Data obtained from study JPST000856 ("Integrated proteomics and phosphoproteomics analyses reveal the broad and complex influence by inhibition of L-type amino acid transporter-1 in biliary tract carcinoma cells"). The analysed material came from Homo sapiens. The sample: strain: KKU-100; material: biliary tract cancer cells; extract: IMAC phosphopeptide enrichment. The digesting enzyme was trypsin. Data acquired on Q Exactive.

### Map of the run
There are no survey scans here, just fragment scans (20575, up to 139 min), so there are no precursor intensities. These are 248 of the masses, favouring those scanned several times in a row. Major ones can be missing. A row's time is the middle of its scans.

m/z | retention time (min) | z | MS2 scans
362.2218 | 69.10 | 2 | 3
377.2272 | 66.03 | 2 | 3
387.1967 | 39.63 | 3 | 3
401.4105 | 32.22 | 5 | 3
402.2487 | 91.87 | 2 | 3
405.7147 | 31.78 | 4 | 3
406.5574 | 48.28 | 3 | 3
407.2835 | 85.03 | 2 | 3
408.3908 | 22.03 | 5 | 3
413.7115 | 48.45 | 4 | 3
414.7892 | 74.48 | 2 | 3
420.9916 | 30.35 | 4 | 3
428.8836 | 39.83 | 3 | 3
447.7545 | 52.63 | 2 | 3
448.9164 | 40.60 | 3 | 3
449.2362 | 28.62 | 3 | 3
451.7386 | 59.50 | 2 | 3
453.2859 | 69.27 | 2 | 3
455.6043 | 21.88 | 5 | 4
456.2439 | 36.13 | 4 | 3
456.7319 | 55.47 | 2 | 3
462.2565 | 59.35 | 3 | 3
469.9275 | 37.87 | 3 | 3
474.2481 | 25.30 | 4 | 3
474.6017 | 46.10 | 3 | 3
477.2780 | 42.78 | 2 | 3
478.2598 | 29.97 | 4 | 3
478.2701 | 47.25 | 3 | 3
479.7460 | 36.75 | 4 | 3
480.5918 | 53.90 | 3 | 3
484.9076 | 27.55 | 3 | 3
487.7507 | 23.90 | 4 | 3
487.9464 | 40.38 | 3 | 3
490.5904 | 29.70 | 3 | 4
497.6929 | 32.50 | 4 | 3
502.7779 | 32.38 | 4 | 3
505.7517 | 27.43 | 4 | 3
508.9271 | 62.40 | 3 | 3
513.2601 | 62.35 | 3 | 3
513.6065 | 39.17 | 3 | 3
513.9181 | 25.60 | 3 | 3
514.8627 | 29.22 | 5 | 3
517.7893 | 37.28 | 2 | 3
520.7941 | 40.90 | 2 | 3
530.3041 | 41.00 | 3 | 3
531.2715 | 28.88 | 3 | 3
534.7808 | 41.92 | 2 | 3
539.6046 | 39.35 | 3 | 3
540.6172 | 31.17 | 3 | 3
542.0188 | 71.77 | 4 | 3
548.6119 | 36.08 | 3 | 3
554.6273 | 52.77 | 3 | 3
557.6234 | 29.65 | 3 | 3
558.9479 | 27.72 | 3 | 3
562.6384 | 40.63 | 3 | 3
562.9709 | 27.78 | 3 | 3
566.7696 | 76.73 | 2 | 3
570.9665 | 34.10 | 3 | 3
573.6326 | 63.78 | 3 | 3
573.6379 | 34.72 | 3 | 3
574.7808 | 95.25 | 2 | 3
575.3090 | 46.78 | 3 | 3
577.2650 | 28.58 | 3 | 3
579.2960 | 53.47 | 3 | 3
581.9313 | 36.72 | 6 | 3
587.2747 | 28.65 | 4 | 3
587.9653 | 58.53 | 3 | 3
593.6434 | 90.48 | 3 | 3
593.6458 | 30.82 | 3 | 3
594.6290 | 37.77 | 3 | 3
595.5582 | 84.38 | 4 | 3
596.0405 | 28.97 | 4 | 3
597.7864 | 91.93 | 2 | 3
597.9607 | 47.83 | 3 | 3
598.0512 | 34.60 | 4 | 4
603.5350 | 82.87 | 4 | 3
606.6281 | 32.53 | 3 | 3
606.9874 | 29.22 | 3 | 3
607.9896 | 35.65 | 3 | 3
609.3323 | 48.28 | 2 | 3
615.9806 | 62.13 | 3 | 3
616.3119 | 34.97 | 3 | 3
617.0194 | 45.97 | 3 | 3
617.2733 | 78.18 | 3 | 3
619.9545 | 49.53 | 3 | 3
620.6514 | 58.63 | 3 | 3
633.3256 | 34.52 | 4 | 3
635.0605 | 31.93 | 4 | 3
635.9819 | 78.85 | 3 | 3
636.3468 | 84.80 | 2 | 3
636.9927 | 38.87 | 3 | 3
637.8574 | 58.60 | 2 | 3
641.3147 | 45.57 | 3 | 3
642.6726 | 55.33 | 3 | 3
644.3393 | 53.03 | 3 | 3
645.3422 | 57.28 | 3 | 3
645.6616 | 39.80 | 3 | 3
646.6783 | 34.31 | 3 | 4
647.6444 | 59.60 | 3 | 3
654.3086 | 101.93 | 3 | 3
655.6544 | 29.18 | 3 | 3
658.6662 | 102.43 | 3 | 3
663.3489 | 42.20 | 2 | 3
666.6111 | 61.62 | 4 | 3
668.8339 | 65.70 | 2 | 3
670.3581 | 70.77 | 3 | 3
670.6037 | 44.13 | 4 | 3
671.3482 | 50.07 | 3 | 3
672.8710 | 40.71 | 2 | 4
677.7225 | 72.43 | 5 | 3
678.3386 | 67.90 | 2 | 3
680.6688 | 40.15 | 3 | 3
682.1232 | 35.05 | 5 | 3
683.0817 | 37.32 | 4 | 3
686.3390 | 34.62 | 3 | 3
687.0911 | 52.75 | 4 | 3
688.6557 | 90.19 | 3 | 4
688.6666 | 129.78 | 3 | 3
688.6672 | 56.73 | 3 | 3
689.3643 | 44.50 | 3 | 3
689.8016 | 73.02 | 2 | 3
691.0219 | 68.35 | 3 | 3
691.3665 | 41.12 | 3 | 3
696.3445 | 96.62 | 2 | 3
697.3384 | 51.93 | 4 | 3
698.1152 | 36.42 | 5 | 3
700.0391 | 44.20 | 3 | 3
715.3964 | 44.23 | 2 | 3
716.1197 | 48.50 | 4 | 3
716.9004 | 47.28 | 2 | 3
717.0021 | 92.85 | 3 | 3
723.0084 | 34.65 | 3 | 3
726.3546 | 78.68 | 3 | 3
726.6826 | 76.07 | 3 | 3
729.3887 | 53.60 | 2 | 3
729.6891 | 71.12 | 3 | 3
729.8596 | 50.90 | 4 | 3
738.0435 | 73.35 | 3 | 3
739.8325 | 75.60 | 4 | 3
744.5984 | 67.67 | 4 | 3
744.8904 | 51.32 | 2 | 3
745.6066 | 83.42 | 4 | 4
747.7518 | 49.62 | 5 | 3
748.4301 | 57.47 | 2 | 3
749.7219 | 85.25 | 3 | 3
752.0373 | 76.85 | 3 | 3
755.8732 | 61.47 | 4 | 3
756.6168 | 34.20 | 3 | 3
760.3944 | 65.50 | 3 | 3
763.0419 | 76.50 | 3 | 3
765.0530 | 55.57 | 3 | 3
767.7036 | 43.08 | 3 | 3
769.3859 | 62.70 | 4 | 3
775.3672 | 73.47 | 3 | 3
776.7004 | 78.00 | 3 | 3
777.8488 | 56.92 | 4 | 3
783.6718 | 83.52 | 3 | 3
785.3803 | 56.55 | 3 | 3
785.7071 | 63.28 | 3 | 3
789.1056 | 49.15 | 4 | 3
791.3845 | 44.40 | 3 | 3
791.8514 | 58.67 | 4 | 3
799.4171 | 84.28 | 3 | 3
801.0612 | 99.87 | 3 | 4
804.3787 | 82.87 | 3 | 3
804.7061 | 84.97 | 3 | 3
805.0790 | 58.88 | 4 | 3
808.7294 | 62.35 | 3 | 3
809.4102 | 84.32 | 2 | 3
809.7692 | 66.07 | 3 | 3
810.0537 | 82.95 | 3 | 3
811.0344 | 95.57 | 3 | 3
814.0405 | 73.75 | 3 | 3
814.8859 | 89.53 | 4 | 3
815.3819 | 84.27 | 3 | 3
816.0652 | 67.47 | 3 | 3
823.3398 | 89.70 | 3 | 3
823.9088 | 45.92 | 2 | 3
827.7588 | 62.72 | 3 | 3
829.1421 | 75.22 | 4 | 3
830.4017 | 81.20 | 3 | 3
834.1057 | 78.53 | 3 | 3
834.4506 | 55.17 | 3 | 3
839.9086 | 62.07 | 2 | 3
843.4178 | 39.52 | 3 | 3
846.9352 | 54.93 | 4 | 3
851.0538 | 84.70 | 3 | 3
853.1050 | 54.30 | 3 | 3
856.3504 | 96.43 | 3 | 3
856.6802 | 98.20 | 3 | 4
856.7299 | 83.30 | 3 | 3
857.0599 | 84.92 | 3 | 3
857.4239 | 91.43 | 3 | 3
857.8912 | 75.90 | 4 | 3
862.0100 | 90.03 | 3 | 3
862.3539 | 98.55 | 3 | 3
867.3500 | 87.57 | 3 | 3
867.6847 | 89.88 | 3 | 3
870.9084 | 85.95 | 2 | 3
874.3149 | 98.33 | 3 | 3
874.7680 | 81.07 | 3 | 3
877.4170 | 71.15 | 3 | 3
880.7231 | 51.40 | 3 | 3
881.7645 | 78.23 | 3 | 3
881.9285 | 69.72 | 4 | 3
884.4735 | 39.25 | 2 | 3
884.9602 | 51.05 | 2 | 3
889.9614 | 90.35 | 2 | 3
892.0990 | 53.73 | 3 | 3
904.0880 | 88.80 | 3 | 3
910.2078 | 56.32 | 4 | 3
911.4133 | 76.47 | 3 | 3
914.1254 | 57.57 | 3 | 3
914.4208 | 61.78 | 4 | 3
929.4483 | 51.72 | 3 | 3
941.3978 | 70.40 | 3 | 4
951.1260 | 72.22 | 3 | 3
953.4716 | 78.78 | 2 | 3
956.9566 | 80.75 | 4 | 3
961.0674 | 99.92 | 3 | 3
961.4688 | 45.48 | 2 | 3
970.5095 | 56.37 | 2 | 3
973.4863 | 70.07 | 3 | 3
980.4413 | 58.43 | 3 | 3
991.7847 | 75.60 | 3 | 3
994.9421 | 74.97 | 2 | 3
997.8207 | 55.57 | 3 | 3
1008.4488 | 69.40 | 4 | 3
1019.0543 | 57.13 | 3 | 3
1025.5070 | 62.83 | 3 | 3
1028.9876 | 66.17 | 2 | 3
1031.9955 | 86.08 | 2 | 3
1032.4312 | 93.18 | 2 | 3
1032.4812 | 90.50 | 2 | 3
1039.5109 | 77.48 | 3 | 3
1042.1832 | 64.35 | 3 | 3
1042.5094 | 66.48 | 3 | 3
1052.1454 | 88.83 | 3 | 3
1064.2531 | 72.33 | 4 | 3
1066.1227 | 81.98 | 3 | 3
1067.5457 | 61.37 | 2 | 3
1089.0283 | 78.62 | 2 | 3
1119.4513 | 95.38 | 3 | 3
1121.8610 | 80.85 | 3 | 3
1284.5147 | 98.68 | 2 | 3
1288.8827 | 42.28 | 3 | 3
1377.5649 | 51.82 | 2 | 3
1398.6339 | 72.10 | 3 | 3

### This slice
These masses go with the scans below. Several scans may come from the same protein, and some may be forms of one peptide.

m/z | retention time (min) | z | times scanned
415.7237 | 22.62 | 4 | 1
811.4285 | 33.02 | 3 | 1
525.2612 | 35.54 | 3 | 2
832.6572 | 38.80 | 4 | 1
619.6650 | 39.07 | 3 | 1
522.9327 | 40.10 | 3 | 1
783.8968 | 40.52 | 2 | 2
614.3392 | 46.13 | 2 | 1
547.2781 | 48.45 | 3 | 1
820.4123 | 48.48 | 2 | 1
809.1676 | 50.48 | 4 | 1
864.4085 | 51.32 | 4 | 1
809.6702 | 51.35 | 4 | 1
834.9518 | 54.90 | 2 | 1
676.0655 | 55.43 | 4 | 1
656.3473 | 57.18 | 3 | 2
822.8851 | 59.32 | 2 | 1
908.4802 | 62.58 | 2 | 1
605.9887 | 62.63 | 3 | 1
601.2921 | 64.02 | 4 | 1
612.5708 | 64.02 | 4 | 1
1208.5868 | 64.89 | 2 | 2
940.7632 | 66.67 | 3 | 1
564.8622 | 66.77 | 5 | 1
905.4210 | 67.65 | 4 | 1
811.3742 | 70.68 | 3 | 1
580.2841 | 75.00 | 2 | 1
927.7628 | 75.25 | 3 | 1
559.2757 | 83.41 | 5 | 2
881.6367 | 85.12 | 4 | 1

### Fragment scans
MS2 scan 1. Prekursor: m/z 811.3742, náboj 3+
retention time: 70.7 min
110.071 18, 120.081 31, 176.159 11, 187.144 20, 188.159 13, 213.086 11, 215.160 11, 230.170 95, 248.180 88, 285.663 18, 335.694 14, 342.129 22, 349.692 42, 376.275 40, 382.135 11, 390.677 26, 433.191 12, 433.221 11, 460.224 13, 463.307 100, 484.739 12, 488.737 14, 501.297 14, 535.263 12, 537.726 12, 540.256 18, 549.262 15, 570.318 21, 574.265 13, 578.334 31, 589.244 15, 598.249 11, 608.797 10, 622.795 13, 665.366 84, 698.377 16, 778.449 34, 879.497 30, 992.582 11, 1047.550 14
Annotation:
463.307  y2
230.170  whole tag
665.366  y4
349.692  b4-H3PO4(2+)
376.275  y1
778.449  y5
578.334  y3
120.081  Imm-F
879.497  y6
285.663  b3-H3PO4(2+)
698.377  b4-H3PO4
501.297  b2
433.191  b5-H3PO4(2+)
992.582  y7
598.249  b8-H3PO4(2+)
Rank 1: [TMT6plex]-RDS[Phospho]QS[Phospho]SNEFLTISDSK[TMT6plex], probability 0.90; or [TMT6plex]-RDS[Phospho]QSS[Phospho]NEFLTISDSK[TMT6plex], probability 0.10
The doubt is over which residue is modified.
Source protein: BMP-2-inducible protein kinase (BMP2K, Q9NSY1)

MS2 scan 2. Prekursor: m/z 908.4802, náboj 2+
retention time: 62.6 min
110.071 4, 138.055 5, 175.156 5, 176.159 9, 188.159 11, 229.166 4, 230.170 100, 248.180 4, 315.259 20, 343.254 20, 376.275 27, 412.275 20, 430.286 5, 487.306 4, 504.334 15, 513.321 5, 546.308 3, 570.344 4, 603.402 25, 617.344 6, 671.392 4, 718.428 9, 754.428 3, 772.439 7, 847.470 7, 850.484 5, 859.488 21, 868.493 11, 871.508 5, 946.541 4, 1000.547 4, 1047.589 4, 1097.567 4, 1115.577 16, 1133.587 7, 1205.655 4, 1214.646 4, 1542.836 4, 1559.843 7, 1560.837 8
Annotation:
230.170  whole tag
376.275  y1
603.402  y3
859.488  precursor-H3PO4(2+)
412.275  b2-H2O
315.259  a1
343.254  b1
1115.577  b9-H3PO4
504.334  y2
718.428  y4
847.470  y5
772.439  b6-H3PO4
430.286  b2
513.321  b3-H3PO4
871.508  b7-H3PO4
946.541  y6
487.306  y2-NH3
1047.589  y7
1214.646  b10-H3PO4
1205.655  y9
570.344  b4-H3PO4
1000.547  b8-H3PO4
671.392  b5-H3PO4
Rank 1: [TMT6plex]-LST[Phospho]GTTVEDVQK[TMT6plex], probability 0.75; or [TMT6plex]-LS[Phospho]TGTTVEDVQK[TMT6plex], probability 0.20
The doubt is over which residue is modified.
Source protein: Pleckstrin homology-like domain family B member 2 (PHLDB2, Q86SQ0)

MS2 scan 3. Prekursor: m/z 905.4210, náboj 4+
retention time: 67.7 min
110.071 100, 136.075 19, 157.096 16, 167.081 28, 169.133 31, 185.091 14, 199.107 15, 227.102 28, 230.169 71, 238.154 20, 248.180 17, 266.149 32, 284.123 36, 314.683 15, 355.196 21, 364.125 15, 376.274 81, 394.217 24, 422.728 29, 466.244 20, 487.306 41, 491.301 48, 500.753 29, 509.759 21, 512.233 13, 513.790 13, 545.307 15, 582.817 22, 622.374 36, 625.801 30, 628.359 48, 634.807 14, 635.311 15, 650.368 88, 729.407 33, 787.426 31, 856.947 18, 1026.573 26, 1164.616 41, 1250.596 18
Annotation:
110.071  Imm-H
650.368  b4
376.274  y1
230.169  whole tag
491.301  y2
628.359  y3
487.306  b3
622.374  a4
284.123  internal PEG
729.407  y4
787.426  b5
625.801  b10-H3PO4(2+)
500.753  b8-H2O(2+)
422.728  b6(2+)
227.102  internal PE
167.081  internal SP-H2O
1026.573  y7
394.217  b5(2+)
509.759  b8(2+)
466.244  b7(2+)
136.075  Imm-Y
1250.596  b10-H3PO4
157.096  internal GV
364.125  internal PVS[Phospho]
199.107  internal PE-CO
314.683  y3(2+)
185.091  internal SP
512.233  internal PEGVE
513.790  y7(2+)
Rank 1: [TMT6plex]-SLGYHGSSYS[Phospho]PEGVEPVS[Phospho]PVSSPSLTHDK[TMT6plex], probability 0.35; or [TMT6plex]-SLGYHGSSYS[Phospho]PEGVEPVSPVSS[Phospho]PSLTHDK[TMT6plex], probability 0.25; or [TMT6plex]-SLGYHGSSYS[Phospho]PEGVEPVSPVS[Phospho]SPSLTHDK[TMT6plex], probability 0.05; or [TMT6plex]-SLGYHGSS[Phospho]YSPEGVEPVS[Phospho]PVSSPSLTHDK[TMT6plex], probability 0.05
The doubt is over which residue is modified.
Source protein: Nuclear receptor corepressor 2 (NCOR2, Q9Y618), if the peptide is right

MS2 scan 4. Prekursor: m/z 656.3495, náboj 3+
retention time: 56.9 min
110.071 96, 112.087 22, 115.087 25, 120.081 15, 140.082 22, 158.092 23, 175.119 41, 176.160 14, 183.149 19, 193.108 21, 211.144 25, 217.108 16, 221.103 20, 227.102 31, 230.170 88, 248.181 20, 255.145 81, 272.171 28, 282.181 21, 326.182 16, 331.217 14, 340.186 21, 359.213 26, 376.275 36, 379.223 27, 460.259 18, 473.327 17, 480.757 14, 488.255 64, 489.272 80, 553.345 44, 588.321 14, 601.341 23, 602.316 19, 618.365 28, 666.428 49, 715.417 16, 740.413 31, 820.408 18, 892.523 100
Annotation:
892.523  y8
110.071  Imm-H
230.170  whole tag
255.145  y2-NH3
489.272  b6-H3PO4(2+)
488.255  b2
666.428  y6
553.345  y5
175.119  y1
740.413  b4-NH3
227.102  internal PE
272.171  y2
379.223  b4(2+)
359.213  b1
211.144  internal LP
158.092  y1-NH3
601.341  b3
112.087  Imm-R-NH3
340.186  internal PEL
282.181  internal PLA
183.149  internal LP-CO
602.316  b8-H3PO4(2+)
460.259  a2
326.182  y3-NH3
331.217  a1
Rank 1: [TMT6plex]-EELRHT[Phospho]PELPLAPR, probability 0.99
Source protein: Nuclear receptor corepressor 2 (NCOR2, Q9Y618)

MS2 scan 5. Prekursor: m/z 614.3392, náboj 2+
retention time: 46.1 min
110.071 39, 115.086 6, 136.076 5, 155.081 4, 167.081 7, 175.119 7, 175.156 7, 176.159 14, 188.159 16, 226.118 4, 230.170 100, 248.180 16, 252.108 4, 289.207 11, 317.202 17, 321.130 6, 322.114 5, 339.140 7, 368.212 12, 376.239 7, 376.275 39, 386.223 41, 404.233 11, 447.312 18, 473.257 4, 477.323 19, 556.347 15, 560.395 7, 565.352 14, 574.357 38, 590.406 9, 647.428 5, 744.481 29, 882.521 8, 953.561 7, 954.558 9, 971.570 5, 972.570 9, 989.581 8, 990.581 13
Annotation:
230.170  whole tag
386.223  b2-H3PO4
376.275  y1
744.481  y5
447.312  y2
317.202  b1
565.352  precursor-H3PO4(2+)
289.207  a1
560.395  y3
647.428  y4
Rank 1: [TMT6plex]-SS[Phospho]PSLAK[TMT6plex], probability 0.98
Source protein: Pleckstrin homology-like domain family B member 2 (PHLDB2, Q86SQ0)

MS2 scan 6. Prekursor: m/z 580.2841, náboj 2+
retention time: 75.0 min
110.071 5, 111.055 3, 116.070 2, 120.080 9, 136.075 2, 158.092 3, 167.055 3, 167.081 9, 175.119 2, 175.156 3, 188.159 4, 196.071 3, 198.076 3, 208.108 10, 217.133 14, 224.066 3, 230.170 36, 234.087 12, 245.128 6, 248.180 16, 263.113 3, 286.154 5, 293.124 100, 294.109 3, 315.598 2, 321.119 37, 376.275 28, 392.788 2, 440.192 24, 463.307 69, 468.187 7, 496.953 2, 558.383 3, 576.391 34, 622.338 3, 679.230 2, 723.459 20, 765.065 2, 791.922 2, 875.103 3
Annotation: none made
Rank 1: unassigned

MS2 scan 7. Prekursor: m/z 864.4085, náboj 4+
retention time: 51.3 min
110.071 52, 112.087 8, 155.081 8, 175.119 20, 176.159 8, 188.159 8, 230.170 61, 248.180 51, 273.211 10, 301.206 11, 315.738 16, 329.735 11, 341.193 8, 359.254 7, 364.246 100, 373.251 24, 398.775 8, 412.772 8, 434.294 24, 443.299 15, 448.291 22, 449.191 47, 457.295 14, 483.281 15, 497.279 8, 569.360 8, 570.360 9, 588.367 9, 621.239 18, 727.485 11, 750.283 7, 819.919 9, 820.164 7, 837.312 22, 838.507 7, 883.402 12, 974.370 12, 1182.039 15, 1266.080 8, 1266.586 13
Annotation:
364.246  b3-H3PO4(2+)
230.170  whole tag
110.071  Imm-H
449.191  y3
448.291  b5-H3PO4(2+)
837.312  y7
175.119  y1
621.239  y5
1182.039  y23-H3PO4(2+)
1266.586  y25-H3PO4(2+)+i
883.402  y16-H3PO4(2+)
974.370  y8
301.206  b1
727.485  b3-H3PO4
329.735  b2(2+)
273.211  a1
497.279  b5(2+)
112.087  Imm-R-NH3
412.772  b4-H3PO4(2+)
1266.080  y25-H3PO4(2+)
155.081  internal PG
750.283  y6
Rank 1: [TMT6plex]-AK[TMT6plex]S[Phospho]PAPGLASGDRPPSVSS[Phospho]VHSEGDC[Carbamidomethyl]NR picked at isotope +1, probability 0.35; or [TMT6plex]-AK[TMT6plex]S[Phospho]PAPGLASGDRPPS[Phospho]VSSVHSEGDC[Carbamidomethyl]NR picked at isotope +1, probability 0.25; or [TMT6plex]-AK[TMT6plex]S[Phospho]PAPGLASGDRPPSVS[Phospho]SVHSEGDC[Carbamidomethyl]NR picked at isotope +1, probability 0.25
The doubt is over which residue is modified.
Source protein: Nuclear receptor corepressor 2 (NCOR2, Q9Y618)

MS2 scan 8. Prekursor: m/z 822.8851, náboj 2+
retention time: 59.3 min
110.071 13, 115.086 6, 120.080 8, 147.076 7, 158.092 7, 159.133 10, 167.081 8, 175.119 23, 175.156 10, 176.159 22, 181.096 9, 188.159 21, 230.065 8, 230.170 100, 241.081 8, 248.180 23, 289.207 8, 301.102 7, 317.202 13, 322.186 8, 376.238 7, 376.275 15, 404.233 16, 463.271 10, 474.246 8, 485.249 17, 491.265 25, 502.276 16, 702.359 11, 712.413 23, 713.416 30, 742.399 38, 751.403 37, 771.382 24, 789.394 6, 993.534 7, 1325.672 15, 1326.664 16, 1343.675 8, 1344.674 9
Annotation:
230.170  whole tag
491.265  b3
771.382  b6-H3PO4
712.413  y6-CH4SO
175.119  y1
502.276  y4-CH4SO
404.233  b2
317.202  b1
702.359  b5
463.271  a3
120.080  Imm-F
289.207  a1
322.186  y2
158.092  y1-NH3
376.238  a2
Rank 1: [TMT6plex]-SSSPNS[Phospho]PLPM[Oxidation]FR, probability 0.99
Source protein: C-myc promoter-binding protein (DENND4A, Q7Z401)

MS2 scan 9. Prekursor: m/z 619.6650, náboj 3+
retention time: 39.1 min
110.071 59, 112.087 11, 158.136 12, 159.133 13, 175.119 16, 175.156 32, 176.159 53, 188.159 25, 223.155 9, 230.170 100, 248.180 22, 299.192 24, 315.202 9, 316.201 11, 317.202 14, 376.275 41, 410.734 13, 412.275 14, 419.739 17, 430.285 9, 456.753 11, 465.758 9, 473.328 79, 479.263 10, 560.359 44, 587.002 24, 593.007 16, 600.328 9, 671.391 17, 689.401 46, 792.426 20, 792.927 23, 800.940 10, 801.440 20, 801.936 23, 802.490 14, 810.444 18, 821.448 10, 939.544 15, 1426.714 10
Annotation:
230.170  whole tag
473.328  y2
110.071  Imm-H
689.401  y4
560.359  y3
376.275  y1
587.002  precursor-H3PO4(3+)
671.391  y4-H2O
939.544  y6
412.275  b2-H3PO4
802.490  y5
410.734  b5-H3PO4(2+)
112.087  Imm-R-NH3
479.263  b6-H3PO4(2+)
600.328  b8-H3PO4(2+)
Rank 1: [TMT6plex]-S[Phospho]IHRDHIESPK[TMT6plex], probability 0.99
Source protein: Calmodulin-regulated spectrin-associated protein 2 (CAMSAP2, Q08AD1)

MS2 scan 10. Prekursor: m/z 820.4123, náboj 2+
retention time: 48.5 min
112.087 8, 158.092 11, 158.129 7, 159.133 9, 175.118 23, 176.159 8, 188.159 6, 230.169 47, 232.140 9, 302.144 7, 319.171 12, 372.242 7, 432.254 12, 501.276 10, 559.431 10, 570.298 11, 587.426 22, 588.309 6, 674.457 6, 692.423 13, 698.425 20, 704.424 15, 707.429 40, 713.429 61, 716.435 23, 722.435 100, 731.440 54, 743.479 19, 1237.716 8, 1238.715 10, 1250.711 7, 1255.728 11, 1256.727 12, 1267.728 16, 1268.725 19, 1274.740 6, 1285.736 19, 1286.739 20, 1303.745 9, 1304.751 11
Annotation:
230.169  whole tag
175.118  y1
587.426  b1
743.479  b3-H3PO4
319.171  y3
432.254  y4
158.092  y1-NH3
559.431  a1
501.276  y5-H3PO4
232.140  y2
112.087  Imm-R-NH3
302.144  y3-NH3
588.309  y6-H3PO4
674.457  b2
Rank 1: [TMT6plex]-K[TMT6plex]SS[Phospho]ISS[Phospho]ISGR, probability 0.85; or [TMT6plex]-K[TMT6plex]SS[Phospho]IS[Phospho]SISGR, probability 0.10
The doubt is over which residue is modified.
Source protein: Pleckstrin homology-like domain family B member 2 (PHLDB2, Q86SQ0)

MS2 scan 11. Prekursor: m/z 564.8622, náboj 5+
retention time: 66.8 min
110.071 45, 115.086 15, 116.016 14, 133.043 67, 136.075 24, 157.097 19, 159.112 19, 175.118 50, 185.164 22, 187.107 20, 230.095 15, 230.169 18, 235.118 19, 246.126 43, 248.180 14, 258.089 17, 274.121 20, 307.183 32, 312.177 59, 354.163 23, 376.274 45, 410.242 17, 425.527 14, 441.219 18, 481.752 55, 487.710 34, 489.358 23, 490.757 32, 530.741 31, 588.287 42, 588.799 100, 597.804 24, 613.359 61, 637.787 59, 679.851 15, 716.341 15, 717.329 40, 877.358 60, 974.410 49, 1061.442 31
Annotation:
588.799  b9-H3PO4(2+)
133.043  Imm-C(cam)
613.359  b4-H3PO4
877.358  y6
312.177  y2
637.787  b9(2+)
481.752  b7-H3PO4(2+)
175.118  y1
974.410  y7
110.071  Imm-H
246.126  internal LC[Carbamidomethyl]-CO
588.287  y4
717.329  y5
487.710  y7(2+)
307.183  b4-H3PO4(2+)
530.741  b7(2+)
1061.442  y8
354.163  b7(3+)
187.107  internal VS
274.121  internal LC[Carbamidomethyl]
159.112  internal VS-CO
235.118  internal PH
441.219  y3
230.169  whole tag
258.089  internal PC[Carbamidomethyl]
230.095  internal PC[Carbamidomethyl]-CO
425.527  b9(3+)
Rank 1: [TMT6plex]-RSAS[Phospho]PHDVDLC[Carbamidomethyl]LVSPC[Carbamidomethyl]EFEHR, probability 0.90; or [TMT6plex]-RS[Phospho]ASPHDVDLC[Carbamidomethyl]LVSPC[Carbamidomethyl]EFEHR, probability 0.10
The doubt is over which residue is modified.
Source protein: Microtubule-associated protein 1S (MAP1S, Q66K74)

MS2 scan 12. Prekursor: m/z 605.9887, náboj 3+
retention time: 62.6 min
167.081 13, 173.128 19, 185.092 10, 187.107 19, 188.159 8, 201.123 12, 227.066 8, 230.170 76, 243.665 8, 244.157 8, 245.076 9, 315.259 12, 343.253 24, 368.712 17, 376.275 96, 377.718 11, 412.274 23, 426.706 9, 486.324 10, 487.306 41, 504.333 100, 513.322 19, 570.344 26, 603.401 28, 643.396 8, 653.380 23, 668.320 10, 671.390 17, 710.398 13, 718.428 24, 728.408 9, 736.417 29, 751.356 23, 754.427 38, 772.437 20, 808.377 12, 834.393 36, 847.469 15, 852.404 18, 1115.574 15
Annotation:
504.333  y2
376.275  y1
230.170  whole tag
487.306  y2-NH3
603.401  y3
570.344  b4-H3PO4
343.253  b1
718.428  y4
412.274  b2-H3PO4
751.356  b5-H2O
772.437  b6-H3PO4
513.322  b3-H3PO4
173.128  internal TV-CO
852.404  b6-H2O
671.390  b5-H3PO4
847.469  y5
1115.574  b9-H3PO4
201.123  internal TV
315.259  a1
668.320  b4
486.324  y2-H2O
245.076  internal ED
227.066  internal ED-H2O
244.157  y2-NH3(2+)
Rank 1: [TMT6plex]-LS[Phospho]TGTTVEDVQK[TMT6plex], probability 0.85; or [TMT6plex]-LST[Phospho]GTTVEDVQK[TMT6plex], probability 0.10
The doubt is over which residue is modified.
Source protein: Pleckstrin homology-like domain family B member 2 (PHLDB2, Q86SQ0)

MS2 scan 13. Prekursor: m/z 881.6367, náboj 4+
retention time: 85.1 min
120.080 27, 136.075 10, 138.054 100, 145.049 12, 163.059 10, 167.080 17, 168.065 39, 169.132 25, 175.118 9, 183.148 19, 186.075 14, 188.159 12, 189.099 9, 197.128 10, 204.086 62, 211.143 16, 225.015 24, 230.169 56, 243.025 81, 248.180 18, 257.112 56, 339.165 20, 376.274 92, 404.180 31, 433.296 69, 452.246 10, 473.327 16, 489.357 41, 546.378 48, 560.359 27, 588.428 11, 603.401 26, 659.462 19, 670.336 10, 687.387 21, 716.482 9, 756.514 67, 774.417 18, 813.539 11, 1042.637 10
Annotation: none made
Rank 1: none found

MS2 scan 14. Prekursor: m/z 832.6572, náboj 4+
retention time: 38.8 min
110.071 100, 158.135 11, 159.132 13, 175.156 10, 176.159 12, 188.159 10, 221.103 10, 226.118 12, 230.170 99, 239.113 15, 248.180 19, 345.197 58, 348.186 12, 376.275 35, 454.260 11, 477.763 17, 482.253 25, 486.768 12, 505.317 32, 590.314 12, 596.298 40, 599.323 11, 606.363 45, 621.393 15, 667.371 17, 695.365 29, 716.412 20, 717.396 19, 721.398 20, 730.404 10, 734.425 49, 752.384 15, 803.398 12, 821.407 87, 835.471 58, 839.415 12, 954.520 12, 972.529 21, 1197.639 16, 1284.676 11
Annotation:
110.071  Imm-H
230.170  whole tag
821.407  b6-H2O
345.197  b1
835.471  y5
734.425  y4
606.363  y3
596.298  b3
376.275  y1
505.317  y2
695.365  b4
482.253  b2
972.529  y6
716.412  y4-H2O
717.396  y4-NH3
477.763  y6-H2O(2+)
667.371  a4
1197.639  y8
239.113  internal TH
752.384  b5
486.768  y6(2+)
839.415  b6
590.314  y8-H2O(2+)
954.520  y6-H2O
226.118  internal PQ
348.186  b4(2+)
454.260  a2
599.323  y8(2+)
730.404  b10-H3PO4(2+)
221.103  internal TH-H2O
Rank 1: [TMT6plex]-DHNVGSPPK[TMT6plex]S[Phospho]PTHAS[Phospho]PQHTQTEK[TMT6plex], probability 0.50; or [TMT6plex]-DHNVGSPPK[TMT6plex]S[Phospho]PT[Phospho]HASPQHTQTEK[TMT6plex], probability 0.35; or [TMT6plex]-DHNVGS[Phospho]PPK[TMT6plex]SPTHAS[Phospho]PQHTQTEK[TMT6plex], probability 0.05
The doubt is over which residue is modified.
Source protein: Bridge-like lipid transfer protein family member 3B (BLTP3B, A0JNW5)

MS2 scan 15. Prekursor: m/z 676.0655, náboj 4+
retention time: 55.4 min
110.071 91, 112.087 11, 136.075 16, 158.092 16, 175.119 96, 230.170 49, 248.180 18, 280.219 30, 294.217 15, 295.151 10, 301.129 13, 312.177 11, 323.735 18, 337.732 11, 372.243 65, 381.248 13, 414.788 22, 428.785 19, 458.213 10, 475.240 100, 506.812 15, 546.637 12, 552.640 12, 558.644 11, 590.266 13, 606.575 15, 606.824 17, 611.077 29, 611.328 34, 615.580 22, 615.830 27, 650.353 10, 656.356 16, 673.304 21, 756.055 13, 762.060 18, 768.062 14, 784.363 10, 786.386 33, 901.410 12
Annotation:
475.240  y3
175.119  y1
110.071  Imm-H
372.243  b3-H3PO4(2+)
230.170  whole tag
786.386  y6-CH4SO
673.304  y5-CH4SO
428.785  b4-H3PO4(2+)
136.075  Imm-Y
158.092  y1-NH3
294.217  b1(2+)
590.266  y4
301.129  internal YH
901.410  y7-CH4SO
337.732  b2(2+)
112.087  Imm-R-NH3
312.177  y2
295.151  y2-NH3
458.213  y3-NH3
Rank 1: [TMT6plex]-K[TMT6plex]SS[Phospho]ISSIS[Phospho]GRDDLM[Oxidation]DYHR, probability 0.25; or [TMT6plex]-K[TMT6plex]SS[Phospho]IS[Phospho]SISGRDDLM[Oxidation]DYHR, probability 0.25; or [TMT6plex]-K[TMT6plex]SS[Phospho]ISS[Phospho]ISGRDDLM[Oxidation]DYHR, probability 0.20; or [TMT6plex]-K[TMT6plex]SSIS[Phospho]S[Phospho]ISGRDDLM[Oxidation]DYHR, probability 0.05
The doubt is over which residue is modified.
Source protein: Pleckstrin homology-like domain family B member 2 (PHLDB2, Q86SQ0), if the peptide is right

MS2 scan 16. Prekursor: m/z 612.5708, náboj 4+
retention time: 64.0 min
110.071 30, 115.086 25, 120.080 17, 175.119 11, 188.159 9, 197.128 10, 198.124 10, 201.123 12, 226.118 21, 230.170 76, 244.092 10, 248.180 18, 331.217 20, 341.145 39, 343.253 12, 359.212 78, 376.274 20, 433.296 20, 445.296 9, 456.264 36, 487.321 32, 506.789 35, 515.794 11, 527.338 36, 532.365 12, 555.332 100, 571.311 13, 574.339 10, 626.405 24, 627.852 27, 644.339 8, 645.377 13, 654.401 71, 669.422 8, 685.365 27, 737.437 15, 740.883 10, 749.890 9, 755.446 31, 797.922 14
Annotation:
555.332  b3
359.212  b1
230.170  whole tag
654.401  b4
341.145  internal PQD
456.264  b2
527.338  a3
506.789  y8-H3PO4(2+)
755.446  b5
685.365  y11-H3PO4(2+)
627.852  y10-H3PO4(2+)
626.405  a4
226.118  internal PQ
376.274  y1
331.217  a1
737.437  b5-H2O
797.922  y13-H3PO4(2+)
645.377  y4-H3PO4
571.311  y9-H3PO4(2+)
201.123  internal VT
198.124  internal PQ-CO
197.128  internal PV
244.092  internal QD
574.339  y3-H3PO4
445.296  y2-H3PO4
Rank 1: [TMT6plex]-EPVVTPQDLEGPGRAES[Phospho]K[TMT6plex], probability 0.99
Source protein: Microtubule-associated protein 1S (MAP1S, Q66K74)

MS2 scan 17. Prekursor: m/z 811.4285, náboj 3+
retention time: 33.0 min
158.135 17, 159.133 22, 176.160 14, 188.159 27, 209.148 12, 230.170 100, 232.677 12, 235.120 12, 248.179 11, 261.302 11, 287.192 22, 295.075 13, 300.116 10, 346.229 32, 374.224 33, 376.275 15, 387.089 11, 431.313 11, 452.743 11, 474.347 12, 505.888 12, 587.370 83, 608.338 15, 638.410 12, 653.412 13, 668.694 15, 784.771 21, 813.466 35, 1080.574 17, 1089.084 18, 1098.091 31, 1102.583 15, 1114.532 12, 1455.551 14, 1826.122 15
Annotation:
230.170  whole tag
587.370  y3
813.466  y5
374.224  b2
346.229  a2
287.192  b1
608.338  b4
376.275  y1
Rank 1: [TMT6plex]-GSPHSEGGK[TMT6plex]RS[Phospho]PEPNK[TMT6plex] picked at isotope +1, probability 0.70; or [TMT6plex]-GSPHS[Phospho]EGGK[TMT6plex]RSPEPNK[TMT6plex] picked at isotope +1, probability 0.15
The doubt is over which residue is modified.
Source protein: Nuclear receptor corepressor 2 (NCOR2, Q9Y618)

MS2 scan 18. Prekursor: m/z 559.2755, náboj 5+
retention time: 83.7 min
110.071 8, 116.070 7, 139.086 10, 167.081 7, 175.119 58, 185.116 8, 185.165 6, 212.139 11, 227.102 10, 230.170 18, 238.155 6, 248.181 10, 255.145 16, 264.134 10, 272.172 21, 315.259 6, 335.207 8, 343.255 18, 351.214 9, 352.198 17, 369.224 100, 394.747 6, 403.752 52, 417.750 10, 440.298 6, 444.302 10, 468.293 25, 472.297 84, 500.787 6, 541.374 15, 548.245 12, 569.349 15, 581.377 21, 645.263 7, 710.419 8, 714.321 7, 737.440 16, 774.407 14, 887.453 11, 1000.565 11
Annotation:
369.224  y3
472.297  b2
175.119  y1
468.293  y4
581.377  y5
272.172  y2
343.255  b1
230.170  whole tag
352.198  y3-NH3
255.145  y2-NH3
737.440  b5-H3PO4
569.349  b3
548.245  internal PPHTD
444.302  a2
227.102  internal EP
351.214  y3-H2O
185.116  y3(2+)
110.071  Imm-H
710.419  y6
315.259  a1
Rank 1: [TMT6plex]-LEPVS[Phospho]PPS[Phospho]PPHTDPELELVPPR, probability 0.60; or [TMT6plex]-LEPVS[Phospho]PPSPPHT[Phospho]DPELELVPPR, probability 0.25
The doubt is over which residue is modified.
Source protein: Nuclear receptor corepressor 2 (NCOR2, Q9Y618)

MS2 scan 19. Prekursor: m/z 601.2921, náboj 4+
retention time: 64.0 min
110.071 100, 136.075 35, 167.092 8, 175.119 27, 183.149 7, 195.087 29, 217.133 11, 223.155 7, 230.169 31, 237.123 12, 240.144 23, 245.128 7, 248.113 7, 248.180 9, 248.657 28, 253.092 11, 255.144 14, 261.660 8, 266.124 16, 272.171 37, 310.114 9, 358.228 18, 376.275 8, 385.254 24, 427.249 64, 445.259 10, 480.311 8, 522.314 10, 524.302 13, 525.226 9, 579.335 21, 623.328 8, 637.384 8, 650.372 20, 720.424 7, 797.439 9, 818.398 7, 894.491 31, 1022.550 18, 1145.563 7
Annotation:
110.071  Imm-H
427.249  b2-H3PO4
272.171  y2
136.075  Imm-Y
230.169  whole tag
894.491  y8
195.087  internal HG
175.119  y1
385.254  y3
579.335  y5
650.372  y6
358.228  b1
1022.550  y10
266.124  internal HGA
255.144  y2-NH3
524.302  b3-H3PO4
253.092  internal DH
217.133  internal PF-CO
522.314  y4
310.114  internal DHG
797.439  y7
525.226  b2
637.384  b4-H3PO4
261.660  y4(2+)
167.092  internal HG-CO
623.328  internal PFAGHL
818.398  b5-H2O
1145.563  b8-H3PO4
245.128  internal PF
Rank 1: [TMT6plex]-QS[Phospho]PLTYEDHGAPFAGHLPR, probability 0.99
Source protein: Nuclear receptor corepressor 2 (NCOR2, Q9Y618)

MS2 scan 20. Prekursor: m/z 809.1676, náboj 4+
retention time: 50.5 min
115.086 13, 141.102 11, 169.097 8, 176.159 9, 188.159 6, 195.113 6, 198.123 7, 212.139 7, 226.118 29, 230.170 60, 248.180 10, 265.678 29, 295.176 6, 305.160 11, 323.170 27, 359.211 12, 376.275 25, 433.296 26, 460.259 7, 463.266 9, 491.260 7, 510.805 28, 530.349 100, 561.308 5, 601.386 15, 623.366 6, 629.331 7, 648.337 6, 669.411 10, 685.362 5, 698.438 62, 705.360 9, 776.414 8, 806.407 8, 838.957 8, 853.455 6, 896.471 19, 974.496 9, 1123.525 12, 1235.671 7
Annotation:
530.349  y3
698.438  y5
230.170  whole tag
265.678  y3(2+)
226.118  internal PQ
510.805  y8(2+)
323.170  internal PPQ
433.296  y2
376.275  y1
601.386  y4
1123.525  b9
359.211  b1
141.102  internal PA-CO
705.360  b5
169.097  internal PA
806.407  b6
838.957  b12(2+)
491.260  internal PAPPQ
460.259  b2
198.123  internal PQ-CO
195.113  internal PP
648.337  b4
561.308  b3
Rank 1: [TMT6plex]-ETTSGTSTEPVK[TMT6plex]NS[Phospho]SPAPPQPAPGK[TMT6plex] picked at isotope +1, probability 0.90

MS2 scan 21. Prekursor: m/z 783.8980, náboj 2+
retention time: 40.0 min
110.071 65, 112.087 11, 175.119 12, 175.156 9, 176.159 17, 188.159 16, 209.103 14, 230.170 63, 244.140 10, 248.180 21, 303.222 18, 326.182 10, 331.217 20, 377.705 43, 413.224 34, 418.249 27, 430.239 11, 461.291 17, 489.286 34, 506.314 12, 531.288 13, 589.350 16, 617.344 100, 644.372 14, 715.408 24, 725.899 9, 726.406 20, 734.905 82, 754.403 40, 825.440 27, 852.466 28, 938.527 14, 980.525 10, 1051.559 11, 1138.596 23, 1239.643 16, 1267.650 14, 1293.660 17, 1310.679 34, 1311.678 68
Annotation:
617.344  b4
734.905  precursor-H3PO4(2+)
110.071  Imm-H
230.170  whole tag
754.403  b5
413.224  b6(2+)
489.286  b3
852.466  y8-H3PO4
418.249  b2
825.440  b6
715.408  y7-H3PO4
1138.596  y11-H3PO4
726.406  a5
331.217  b1
303.222  a1
461.291  a3
589.350  a4
209.103  internal HA
938.527  b7
644.372  y6-H3PO4
531.288  y5-H3PO4
175.119  y1
1051.559  y10-H3PO4
112.087  Imm-R-NH3
430.239  y4-H3PO4
244.140  y2-H3PO4
980.525  y9-H3PO4
Rank 1: [TMT6plex]-TSAQHALTSVS[Phospho]R, probability 0.90; or [TMT6plex]-TSAQHALTS[Phospho]VSR, probability 0.10
The doubt is over which residue is modified.
Source protein: C-X-C chemokine receptor type 4 (CXCR4, P61073)

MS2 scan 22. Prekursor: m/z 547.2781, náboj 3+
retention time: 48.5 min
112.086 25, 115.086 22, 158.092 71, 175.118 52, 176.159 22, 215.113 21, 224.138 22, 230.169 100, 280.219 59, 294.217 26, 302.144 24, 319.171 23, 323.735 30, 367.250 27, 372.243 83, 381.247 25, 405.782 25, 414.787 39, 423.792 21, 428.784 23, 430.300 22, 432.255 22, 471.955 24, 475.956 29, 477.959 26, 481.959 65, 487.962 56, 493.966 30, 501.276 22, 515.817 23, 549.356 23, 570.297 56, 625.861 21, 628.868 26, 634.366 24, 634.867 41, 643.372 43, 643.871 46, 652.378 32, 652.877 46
Same neutral mass as scan 10, at another charge and at about the same time. Recurring here: that scan's y1, y3 and y4.
Annotation:
230.169  whole tag
372.243  b3-H3PO4(2+)
158.092  y1-NH3
175.118  y1
294.217  b1(2+)
112.086  Imm-R-NH3
302.144  y3-NH3
428.784  b4-H3PO4(2+)
319.171  y3
501.276  y5-H3PO4
432.255  y4
215.113  y2-NH3
Rank 1: [TMT6plex]-K[TMT6plex]SS[Phospho]ISS[Phospho]ISGR, probability 0.65; or [TMT6plex]-K[TMT6plex]S[Phospho]SISS[Phospho]ISGR, probability 0.20; or [TMT6plex]-K[TMT6plex]SSIS[Phospho]S[Phospho]ISGR, probability 0.05; or [TMT6plex]-K[TMT6plex]SS[Phospho]IS[Phospho]SISGR, probability 0.05
The doubt is over which residue is modified.
Source protein: Pleckstrin homology-like domain family B member 2 (PHLDB2, Q86SQ0)

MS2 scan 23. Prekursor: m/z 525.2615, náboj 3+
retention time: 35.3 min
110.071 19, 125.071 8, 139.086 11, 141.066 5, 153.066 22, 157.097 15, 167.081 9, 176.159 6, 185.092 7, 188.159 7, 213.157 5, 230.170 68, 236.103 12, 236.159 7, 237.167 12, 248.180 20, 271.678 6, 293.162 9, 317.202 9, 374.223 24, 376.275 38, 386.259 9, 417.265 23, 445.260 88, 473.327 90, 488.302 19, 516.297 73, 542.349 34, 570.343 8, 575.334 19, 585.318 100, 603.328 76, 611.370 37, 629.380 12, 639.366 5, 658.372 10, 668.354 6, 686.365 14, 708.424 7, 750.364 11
Annotation:
585.318  b5-H2O
473.327  y2
445.260  b3
603.328  b5
516.297  b4
230.170  whole tag
376.275  y1
542.349  y3-H3PO4
374.223  b2
417.265  a3
488.302  a4
575.334  a5
157.097  internal PS-CO
686.365  b6-CH4SO
629.380  y4-H3PO4
237.167  y2(2+)
750.364  b6
317.202  b1
167.081  internal PS-H2O
185.092  internal PS
271.678  y3-H3PO4(2+)
Rank 1: [TMT6plex]-SGAASM[Oxidation]PSS[Phospho]PK[TMT6plex], probability 0.98
Source protein: Pleckstrin homology-like domain family B member 2 (PHLDB2, Q86SQ0)

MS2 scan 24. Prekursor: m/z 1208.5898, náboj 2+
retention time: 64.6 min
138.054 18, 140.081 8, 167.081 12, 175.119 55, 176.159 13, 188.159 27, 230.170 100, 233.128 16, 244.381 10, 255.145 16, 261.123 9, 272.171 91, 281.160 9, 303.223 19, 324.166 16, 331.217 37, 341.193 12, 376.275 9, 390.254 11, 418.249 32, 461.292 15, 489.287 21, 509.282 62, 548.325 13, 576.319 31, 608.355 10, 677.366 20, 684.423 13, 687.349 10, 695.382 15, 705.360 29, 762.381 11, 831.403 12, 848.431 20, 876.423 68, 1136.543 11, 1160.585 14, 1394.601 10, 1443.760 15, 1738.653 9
Annotation:
230.170  whole tag
272.171  y2
876.423  b7
509.282  y5-H3PO4
175.119  y1
331.217  b1
418.249  b2
576.319  b4
705.360  b5
489.287  b3
677.366  a5
848.431  a7
303.223  a1
255.145  y2-NH3
233.128  internal PY-CO
461.292  a3
695.382  y7-H3PO4
548.325  a4
341.193  y3-H3PO4
762.381  b6
390.254  a2
1136.543  b9
608.355  y6-H3PO4
687.349  b5-H2O
261.123  internal PY
Rank 1: [TMT6plex]-TSASEGNPYVSSTLSVPAS[Phospho]PR, probability 0.90
Source protein: Pleckstrin homology-like domain family B member 2 (PHLDB2, Q86SQ0)

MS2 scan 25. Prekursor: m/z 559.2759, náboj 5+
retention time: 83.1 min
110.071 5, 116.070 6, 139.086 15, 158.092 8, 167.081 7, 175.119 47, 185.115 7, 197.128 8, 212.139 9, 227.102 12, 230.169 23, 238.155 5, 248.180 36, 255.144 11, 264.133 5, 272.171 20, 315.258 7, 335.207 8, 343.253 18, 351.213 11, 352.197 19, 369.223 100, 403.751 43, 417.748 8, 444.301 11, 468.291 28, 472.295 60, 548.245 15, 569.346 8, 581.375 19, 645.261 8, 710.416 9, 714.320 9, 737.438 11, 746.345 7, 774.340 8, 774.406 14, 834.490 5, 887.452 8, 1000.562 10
Annotation:
369.223  y3
472.295  b2
175.119  y1
468.291  y4
230.169  whole tag
272.171  y2
352.197  y3-NH3
581.375  y5
343.253  b1
548.245  internal PPHTD
227.102  internal EP
737.438  b5-H3PO4
255.144  y2-NH3
351.213  y3-H2O
444.301  a2
710.416  y6
158.092  y1-NH3
569.346  b3
197.128  internal PV
315.258  a1
185.115  y3(2+)
110.071  Imm-H
834.490  b6-H3PO4
Rank 1: [TMT6plex]-LEPVS[Phospho]PPS[Phospho]PPHTDPELELVPPR, probability 0.75; or [TMT6plex]-LEPVS[Phospho]PPSPPHT[Phospho]DPELELVPPR, probability 0.25
The doubt is over which residue is modified.
Source protein: Nuclear receptor corepressor 2 (NCOR2, Q9Y618)

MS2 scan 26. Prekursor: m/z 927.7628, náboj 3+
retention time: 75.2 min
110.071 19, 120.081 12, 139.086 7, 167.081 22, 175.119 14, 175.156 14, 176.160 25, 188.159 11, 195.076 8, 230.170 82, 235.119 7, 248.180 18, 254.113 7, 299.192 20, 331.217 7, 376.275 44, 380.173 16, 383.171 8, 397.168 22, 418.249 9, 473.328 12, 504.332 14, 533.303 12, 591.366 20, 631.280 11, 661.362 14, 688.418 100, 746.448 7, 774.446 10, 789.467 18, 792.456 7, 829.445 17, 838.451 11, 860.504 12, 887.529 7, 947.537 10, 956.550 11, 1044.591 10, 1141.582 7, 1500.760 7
Annotation:
688.418  y4
230.170  whole tag
376.275  y1
397.168  b1
591.366  y3
110.071  Imm-H
789.467  y5
380.173  b4(2+)
504.332  y2
661.362  b4-H3PO4
860.504  y6
533.303  b3-H3PO4
120.081  Imm-F
631.280  b3
1044.591  y8
774.446  b5-H3PO4
947.537  y7
887.529  b6-H3PO4
235.119  internal PH
Rank 1: [TMT6plex]-S[Phospho]PHQLLS[Phospho]PSSFS[Phospho]PSATPSQK[TMT6plex], probability 0.50; or [TMT6plex]-S[Phospho]PHQLLS[Phospho]PSS[Phospho]FSPSATPSQK[TMT6plex], probability 0.15; or [TMT6plex]-S[Phospho]PHQLLS[Phospho]PS[Phospho]SFSPSATPSQK[TMT6plex], probability 0.15; or [TMT6plex]-S[Phospho]PHQLLSPS[Phospho]SFS[Phospho]PSATPSQK[TMT6plex], probability 0.05
The doubt is over which residue is modified.
Source protein: DNA polymerase alpha subunit B (POLA2, Q14181)

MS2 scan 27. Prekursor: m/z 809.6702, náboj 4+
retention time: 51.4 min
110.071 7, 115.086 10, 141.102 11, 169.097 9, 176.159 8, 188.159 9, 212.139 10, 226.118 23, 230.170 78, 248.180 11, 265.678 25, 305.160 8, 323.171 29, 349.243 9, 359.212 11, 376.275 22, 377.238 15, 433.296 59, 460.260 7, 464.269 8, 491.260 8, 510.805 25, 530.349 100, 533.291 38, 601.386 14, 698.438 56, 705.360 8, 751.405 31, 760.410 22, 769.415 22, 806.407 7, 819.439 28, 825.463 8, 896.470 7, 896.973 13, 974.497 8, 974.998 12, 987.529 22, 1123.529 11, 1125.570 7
Annotation:
530.349  y3
230.170  whole tag
433.296  y2
698.438  y5
323.171  internal PAPG
265.678  y3(2+)
226.118  internal APG
376.275  y1
601.386  y4
Rank 1: [TMT6plex]-SIVVANY[Phospho]EES[Phospho]IK[TMT6plex]MPINEPAPGK[TMT6plex] picked at isotope +2, probability 0.30; or [TMT6plex]-S[Phospho]IVVANY[Phospho]EESIK[TMT6plex]MPINEPAPGK[TMT6plex] picked at isotope +2, probability 0.25
The doubt is over which residue is modified.
Source protein: 4-hydroxyphenylpyruvate dioxygenase (HPD, P32754), if the peptide is right

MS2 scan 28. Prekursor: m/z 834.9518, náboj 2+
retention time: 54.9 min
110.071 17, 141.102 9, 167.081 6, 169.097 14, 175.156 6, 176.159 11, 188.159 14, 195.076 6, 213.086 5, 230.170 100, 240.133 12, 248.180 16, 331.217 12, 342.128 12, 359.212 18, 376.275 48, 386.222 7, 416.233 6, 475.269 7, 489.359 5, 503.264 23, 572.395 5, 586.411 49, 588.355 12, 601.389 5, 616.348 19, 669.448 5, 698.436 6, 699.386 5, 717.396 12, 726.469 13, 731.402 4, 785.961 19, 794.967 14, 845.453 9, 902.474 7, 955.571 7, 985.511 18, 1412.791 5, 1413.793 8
Annotation:
230.170  whole tag
586.411  y3
376.275  y1
503.264  b3
616.348  b4
785.961  precursor-H3PO4(2+)
359.212  b1
985.511  b8-H3PO4
726.469  y5-H3PO4
588.355  a4
331.217  a1
717.396  b5
845.453  b6
475.269  a3
902.474  b7
955.571  y7-H3PO4
416.233  b2
489.359  y2
669.448  y4-H3PO4
699.386  b5-H2O
Rank 1: [TMT6plex]-EGSITQGT[Phospho]PLK[TMT6plex], probability 0.99
Source protein: Nuclear receptor corepressor 2 (NCOR2, Q9Y618)

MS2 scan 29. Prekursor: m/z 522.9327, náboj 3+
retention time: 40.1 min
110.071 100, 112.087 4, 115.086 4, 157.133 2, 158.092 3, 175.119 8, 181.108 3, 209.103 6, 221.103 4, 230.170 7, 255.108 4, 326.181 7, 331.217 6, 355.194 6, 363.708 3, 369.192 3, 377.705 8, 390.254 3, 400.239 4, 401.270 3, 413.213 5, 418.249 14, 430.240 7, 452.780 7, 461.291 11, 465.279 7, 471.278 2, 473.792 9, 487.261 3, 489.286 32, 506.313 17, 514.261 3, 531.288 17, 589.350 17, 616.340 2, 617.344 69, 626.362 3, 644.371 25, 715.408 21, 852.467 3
Same neutral mass as scan 21, at another charge and at about the same time. Recurring here: scan 21's b1, b2, b3, b4 and y1.
Annotation:
110.071  Imm-H
617.344  b4
489.286  b3
644.371  y6-H3PO4
715.408  y7-H3PO4
531.288  y5-H3PO4
589.350  a4
418.249  b2
461.291  a3
377.705  b5(2+)
175.119  y1
230.170  whole tag
430.240  y4-H3PO4
331.217  b1
209.103  internal HA
112.087  Imm-R-NH3
400.239  b2-H2O
158.092  y1-NH3
181.108  internal HA-CO
852.467  y8-H3PO4
390.254  a2
369.192  b5-NH3(2+)
471.278  b3-H2O
Rank 1: [TMT6plex]-TSAQHALTSVS[Phospho]R, probability 0.50; or [TMT6plex]-TSAQHALTS[Phospho]VSR, probability 0.45
The doubt is over which residue is modified.
Source protein: C-X-C chemokine receptor type 4 (CXCR4, P61073)

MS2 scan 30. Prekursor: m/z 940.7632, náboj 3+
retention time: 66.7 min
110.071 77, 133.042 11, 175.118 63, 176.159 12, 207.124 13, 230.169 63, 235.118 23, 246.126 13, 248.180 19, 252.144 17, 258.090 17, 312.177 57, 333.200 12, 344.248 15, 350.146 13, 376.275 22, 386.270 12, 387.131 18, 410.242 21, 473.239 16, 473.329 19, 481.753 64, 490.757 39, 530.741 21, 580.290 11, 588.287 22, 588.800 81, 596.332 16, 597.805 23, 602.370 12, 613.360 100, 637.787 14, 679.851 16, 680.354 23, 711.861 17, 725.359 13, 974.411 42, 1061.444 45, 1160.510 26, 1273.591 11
Same neutral mass as scan 11, at another charge and at about the same time. Shared peaks include that scan's b7(2+), b9(2+), y1, y2, y4, y7 and y8.
Annotation:
613.360  b4-H3PO4
588.800  b9-H3PO4(2+)
110.071  Imm-H
481.753  b7-H3PO4(2+)
230.169  whole tag
175.118  y1
312.177  y2
1061.444  y8
974.411  y7
1160.510  y9
235.118  internal PH
588.287  y4
530.741  b7(2+)
387.131  internal PC[Carbamidomethyl]E
258.090  internal PC[Carbamidomethyl]
637.787  b9(2+)
350.146  internal PHD
725.359  b11-H3PO4(2+)
207.124  internal PH-CO
386.270  b1
1273.591  y10
133.042  Imm-C(cam)
Rank 1: [TMT6plex]-RSAS[Phospho]PHDVDLC[Carbamidomethyl]LVSPC[Carbamidomethyl]EFEHR, probability 0.85; or [TMT6plex]-RS[Phospho]ASPHDVDLC[Carbamidomethyl]LVSPC[Carbamidomethyl]EFEHR, probability 0.15
The doubt is over which residue is modified.
Source protein: Microtubule-associated protein 1S (MAP1S, Q66K74)

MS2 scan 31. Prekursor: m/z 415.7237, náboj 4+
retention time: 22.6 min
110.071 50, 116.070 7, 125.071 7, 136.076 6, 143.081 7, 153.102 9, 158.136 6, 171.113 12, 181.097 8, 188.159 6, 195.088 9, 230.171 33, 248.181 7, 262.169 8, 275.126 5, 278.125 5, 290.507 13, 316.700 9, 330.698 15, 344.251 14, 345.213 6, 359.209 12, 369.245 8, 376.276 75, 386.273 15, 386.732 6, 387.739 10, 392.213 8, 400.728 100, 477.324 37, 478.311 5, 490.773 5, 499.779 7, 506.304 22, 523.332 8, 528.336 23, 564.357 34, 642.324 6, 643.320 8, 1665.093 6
Annotation:
400.728  b5-H3PO4(2+)
376.276  y1
110.071  Imm-H
477.324  y2
564.357  y3
230.171  whole tag
506.304  b2-NH3
330.698  b3(2+)
386.273  b1
359.209  b4(2+)
195.088  internal HG
262.169  b2(2+)
523.332  b2
499.779  b7-H3PO4(2+)
275.126  internal HH
Rank 1: [TMT6plex]-RHHGT[Phospho]PTSTK[TMT6plex], probability 0.99
Source protein: BMP-2-inducible protein kinase (BMP2K, Q9NSY1)

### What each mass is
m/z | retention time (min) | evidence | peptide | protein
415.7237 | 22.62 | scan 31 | [TMT6plex]-RHHGT[Phospho]PTSTK[TMT6plex] | BMP2K
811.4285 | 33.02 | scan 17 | [TMT6plex]-GSPHSEGGK[TMT6plex]RS[Phospho]PEPNK[TMT6plex] picked at isotope +1 (site uncertain) | NCOR2
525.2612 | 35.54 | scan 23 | [TMT6plex]-SGAASM[Oxidation]PSS[Phospho]PK[TMT6plex] | PHLDB2
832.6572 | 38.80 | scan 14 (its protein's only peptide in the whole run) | [TMT6plex]-DHNVGSPPK[TMT6plex]S[Phospho]PTHAS[Phospho]PQHTQTEK[TMT6plex] (site uncertain) | BLTP3B (rests on one peptide)
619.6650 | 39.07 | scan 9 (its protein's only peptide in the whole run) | [TMT6plex]-S[Phospho]IHRDHIESPK[TMT6plex] | CAMSAP2 (rests on one peptide)
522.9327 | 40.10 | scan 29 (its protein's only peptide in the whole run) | [TMT6plex]-TSAQHALTSVS[Phospho]R (site uncertain) | CXCR4 (rests on one peptide)
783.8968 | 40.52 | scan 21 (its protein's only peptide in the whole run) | [TMT6plex]-TSAQHALTSVS[Phospho]R (site uncertain) | CXCR4 (rests on one peptide)
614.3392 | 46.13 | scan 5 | [TMT6plex]-SS[Phospho]PSLAK[TMT6plex] | PHLDB2
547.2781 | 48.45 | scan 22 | [TMT6plex]-K[TMT6plex]SS[Phospho]ISS[Phospho]ISGR (site uncertain) | PHLDB2
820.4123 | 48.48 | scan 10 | [TMT6plex]-K[TMT6plex]SS[Phospho]ISS[Phospho]ISGR (site uncertain) | PHLDB2
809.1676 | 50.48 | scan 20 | [TMT6plex]-ETTSGTSTEPVK[TMT6plex]NS[Phospho]SPAPPQPAPGK[TMT6plex] picked at isotope +1 | -
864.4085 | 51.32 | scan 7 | [TMT6plex]-AK[TMT6plex]S[Phospho]PAPGLASGDRPPSVSS[Phospho]VHSEGDC[Carbamidomethyl]NR picked at isotope +1 (site uncertain) | NCOR2
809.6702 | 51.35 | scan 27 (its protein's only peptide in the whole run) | [TMT6plex]-SIVVANY[Phospho]EES[Phospho]IK[TMT6plex]MPINEPAPGK[TMT6plex] picked at isotope +2 (only a guess) | HPD, if the peptide is right (rests on one peptide)
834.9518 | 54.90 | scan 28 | [TMT6plex]-EGSITQGT[Phospho]PLK[TMT6plex] | NCOR2
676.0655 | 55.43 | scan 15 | [TMT6plex]-K[TMT6plex]SS[Phospho]ISSIS[Phospho]GRDDLM[Oxidation]DYHR (only a guess) | PHLDB2, if the peptide is right
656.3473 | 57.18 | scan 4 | [TMT6plex]-EELRHT[Phospho]PELPLAPR | NCOR2
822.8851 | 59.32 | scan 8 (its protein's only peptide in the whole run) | [TMT6plex]-SSSPNS[Phospho]PLPM[Oxidation]FR | DENND4A (rests on one peptide)
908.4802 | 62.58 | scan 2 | [TMT6plex]-LST[Phospho]GTTVEDVQK[TMT6plex] (site uncertain) | PHLDB2
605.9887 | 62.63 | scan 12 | [TMT6plex]-LS[Phospho]TGTTVEDVQK[TMT6plex] (site uncertain) | PHLDB2
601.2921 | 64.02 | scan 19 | [TMT6plex]-QS[Phospho]PLTYEDHGAPFAGHLPR | NCOR2
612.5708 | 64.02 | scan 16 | [TMT6plex]-EPVVTPQDLEGPGRAES[Phospho]K[TMT6plex] | MAP1S
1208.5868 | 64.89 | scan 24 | [TMT6plex]-TSASEGNPYVSSTLSVPAS[Phospho]PR | PHLDB2
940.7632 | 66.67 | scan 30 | [TMT6plex]-RSAS[Phospho]PHDVDLC[Carbamidomethyl]LVSPC[Carbamidomethyl]EFEHR (site uncertain) | MAP1S
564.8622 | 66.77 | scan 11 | [TMT6plex]-RSAS[Phospho]PHDVDLC[Carbamidomethyl]LVSPC[Carbamidomethyl]EFEHR (site uncertain) | MAP1S
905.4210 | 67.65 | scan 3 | [TMT6plex]-SLGYHGSSYS[Phospho]PEGVEPVS[Phospho]PVSSPSLTHDK[TMT6plex] (only a guess) | NCOR2, if the peptide is right
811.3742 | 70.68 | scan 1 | [TMT6plex]-RDS[Phospho]QS[Phospho]SNEFLTISDSK[TMT6plex] (site uncertain) | BMP2K
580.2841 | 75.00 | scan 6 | no label | -
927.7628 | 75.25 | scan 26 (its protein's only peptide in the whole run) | [TMT6plex]-S[Phospho]PHQLLS[Phospho]PSSFS[Phospho]PSATPSQK[TMT6plex] (site uncertain) | POLA2 (rests on one peptide)
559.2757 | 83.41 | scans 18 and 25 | [TMT6plex]-LEPVS[Phospho]PPS[Phospho]PPHTDPELELVPPR (site uncertain) | NCOR2
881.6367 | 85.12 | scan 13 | no label | -

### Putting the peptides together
- Scans 1 and 31: 2 peptides of BMP-2-inducible protein kinase (BMP2K, Q9NSY1). These scans cover residues 996-1005 and 1027-1042 of its 1161 residues.
- Scans 2, 5, 10, 12, 22, 23 and 24: 5 peptides of Pleckstrin homology-like domain family B member 2 (PHLDB2, Q86SQ0). These scans cover residues 81-87, 196-206, 316-336, 413-422 and 467-478 of its 1253 residues. Scan 15 may belong here too.
- Scans 4, 7, 17, 18, 19, 25 and 28: 6 peptides of Nuclear receptor corepressor 2 (NCOR2, Q9Y618). These scans cover residues 145-166, 1431-1444, 1448-1458, 1538-1556, 2193-2208 and 2411-2438 of its 2514 residues. Scan 3 may belong here too.
- Scans 11, 16 and 30: 2 peptides of Microtubule-associated protein 1S (MAP1S, Q66K74). These scans cover residues 456-473 and 728-748 of its 1059 residues.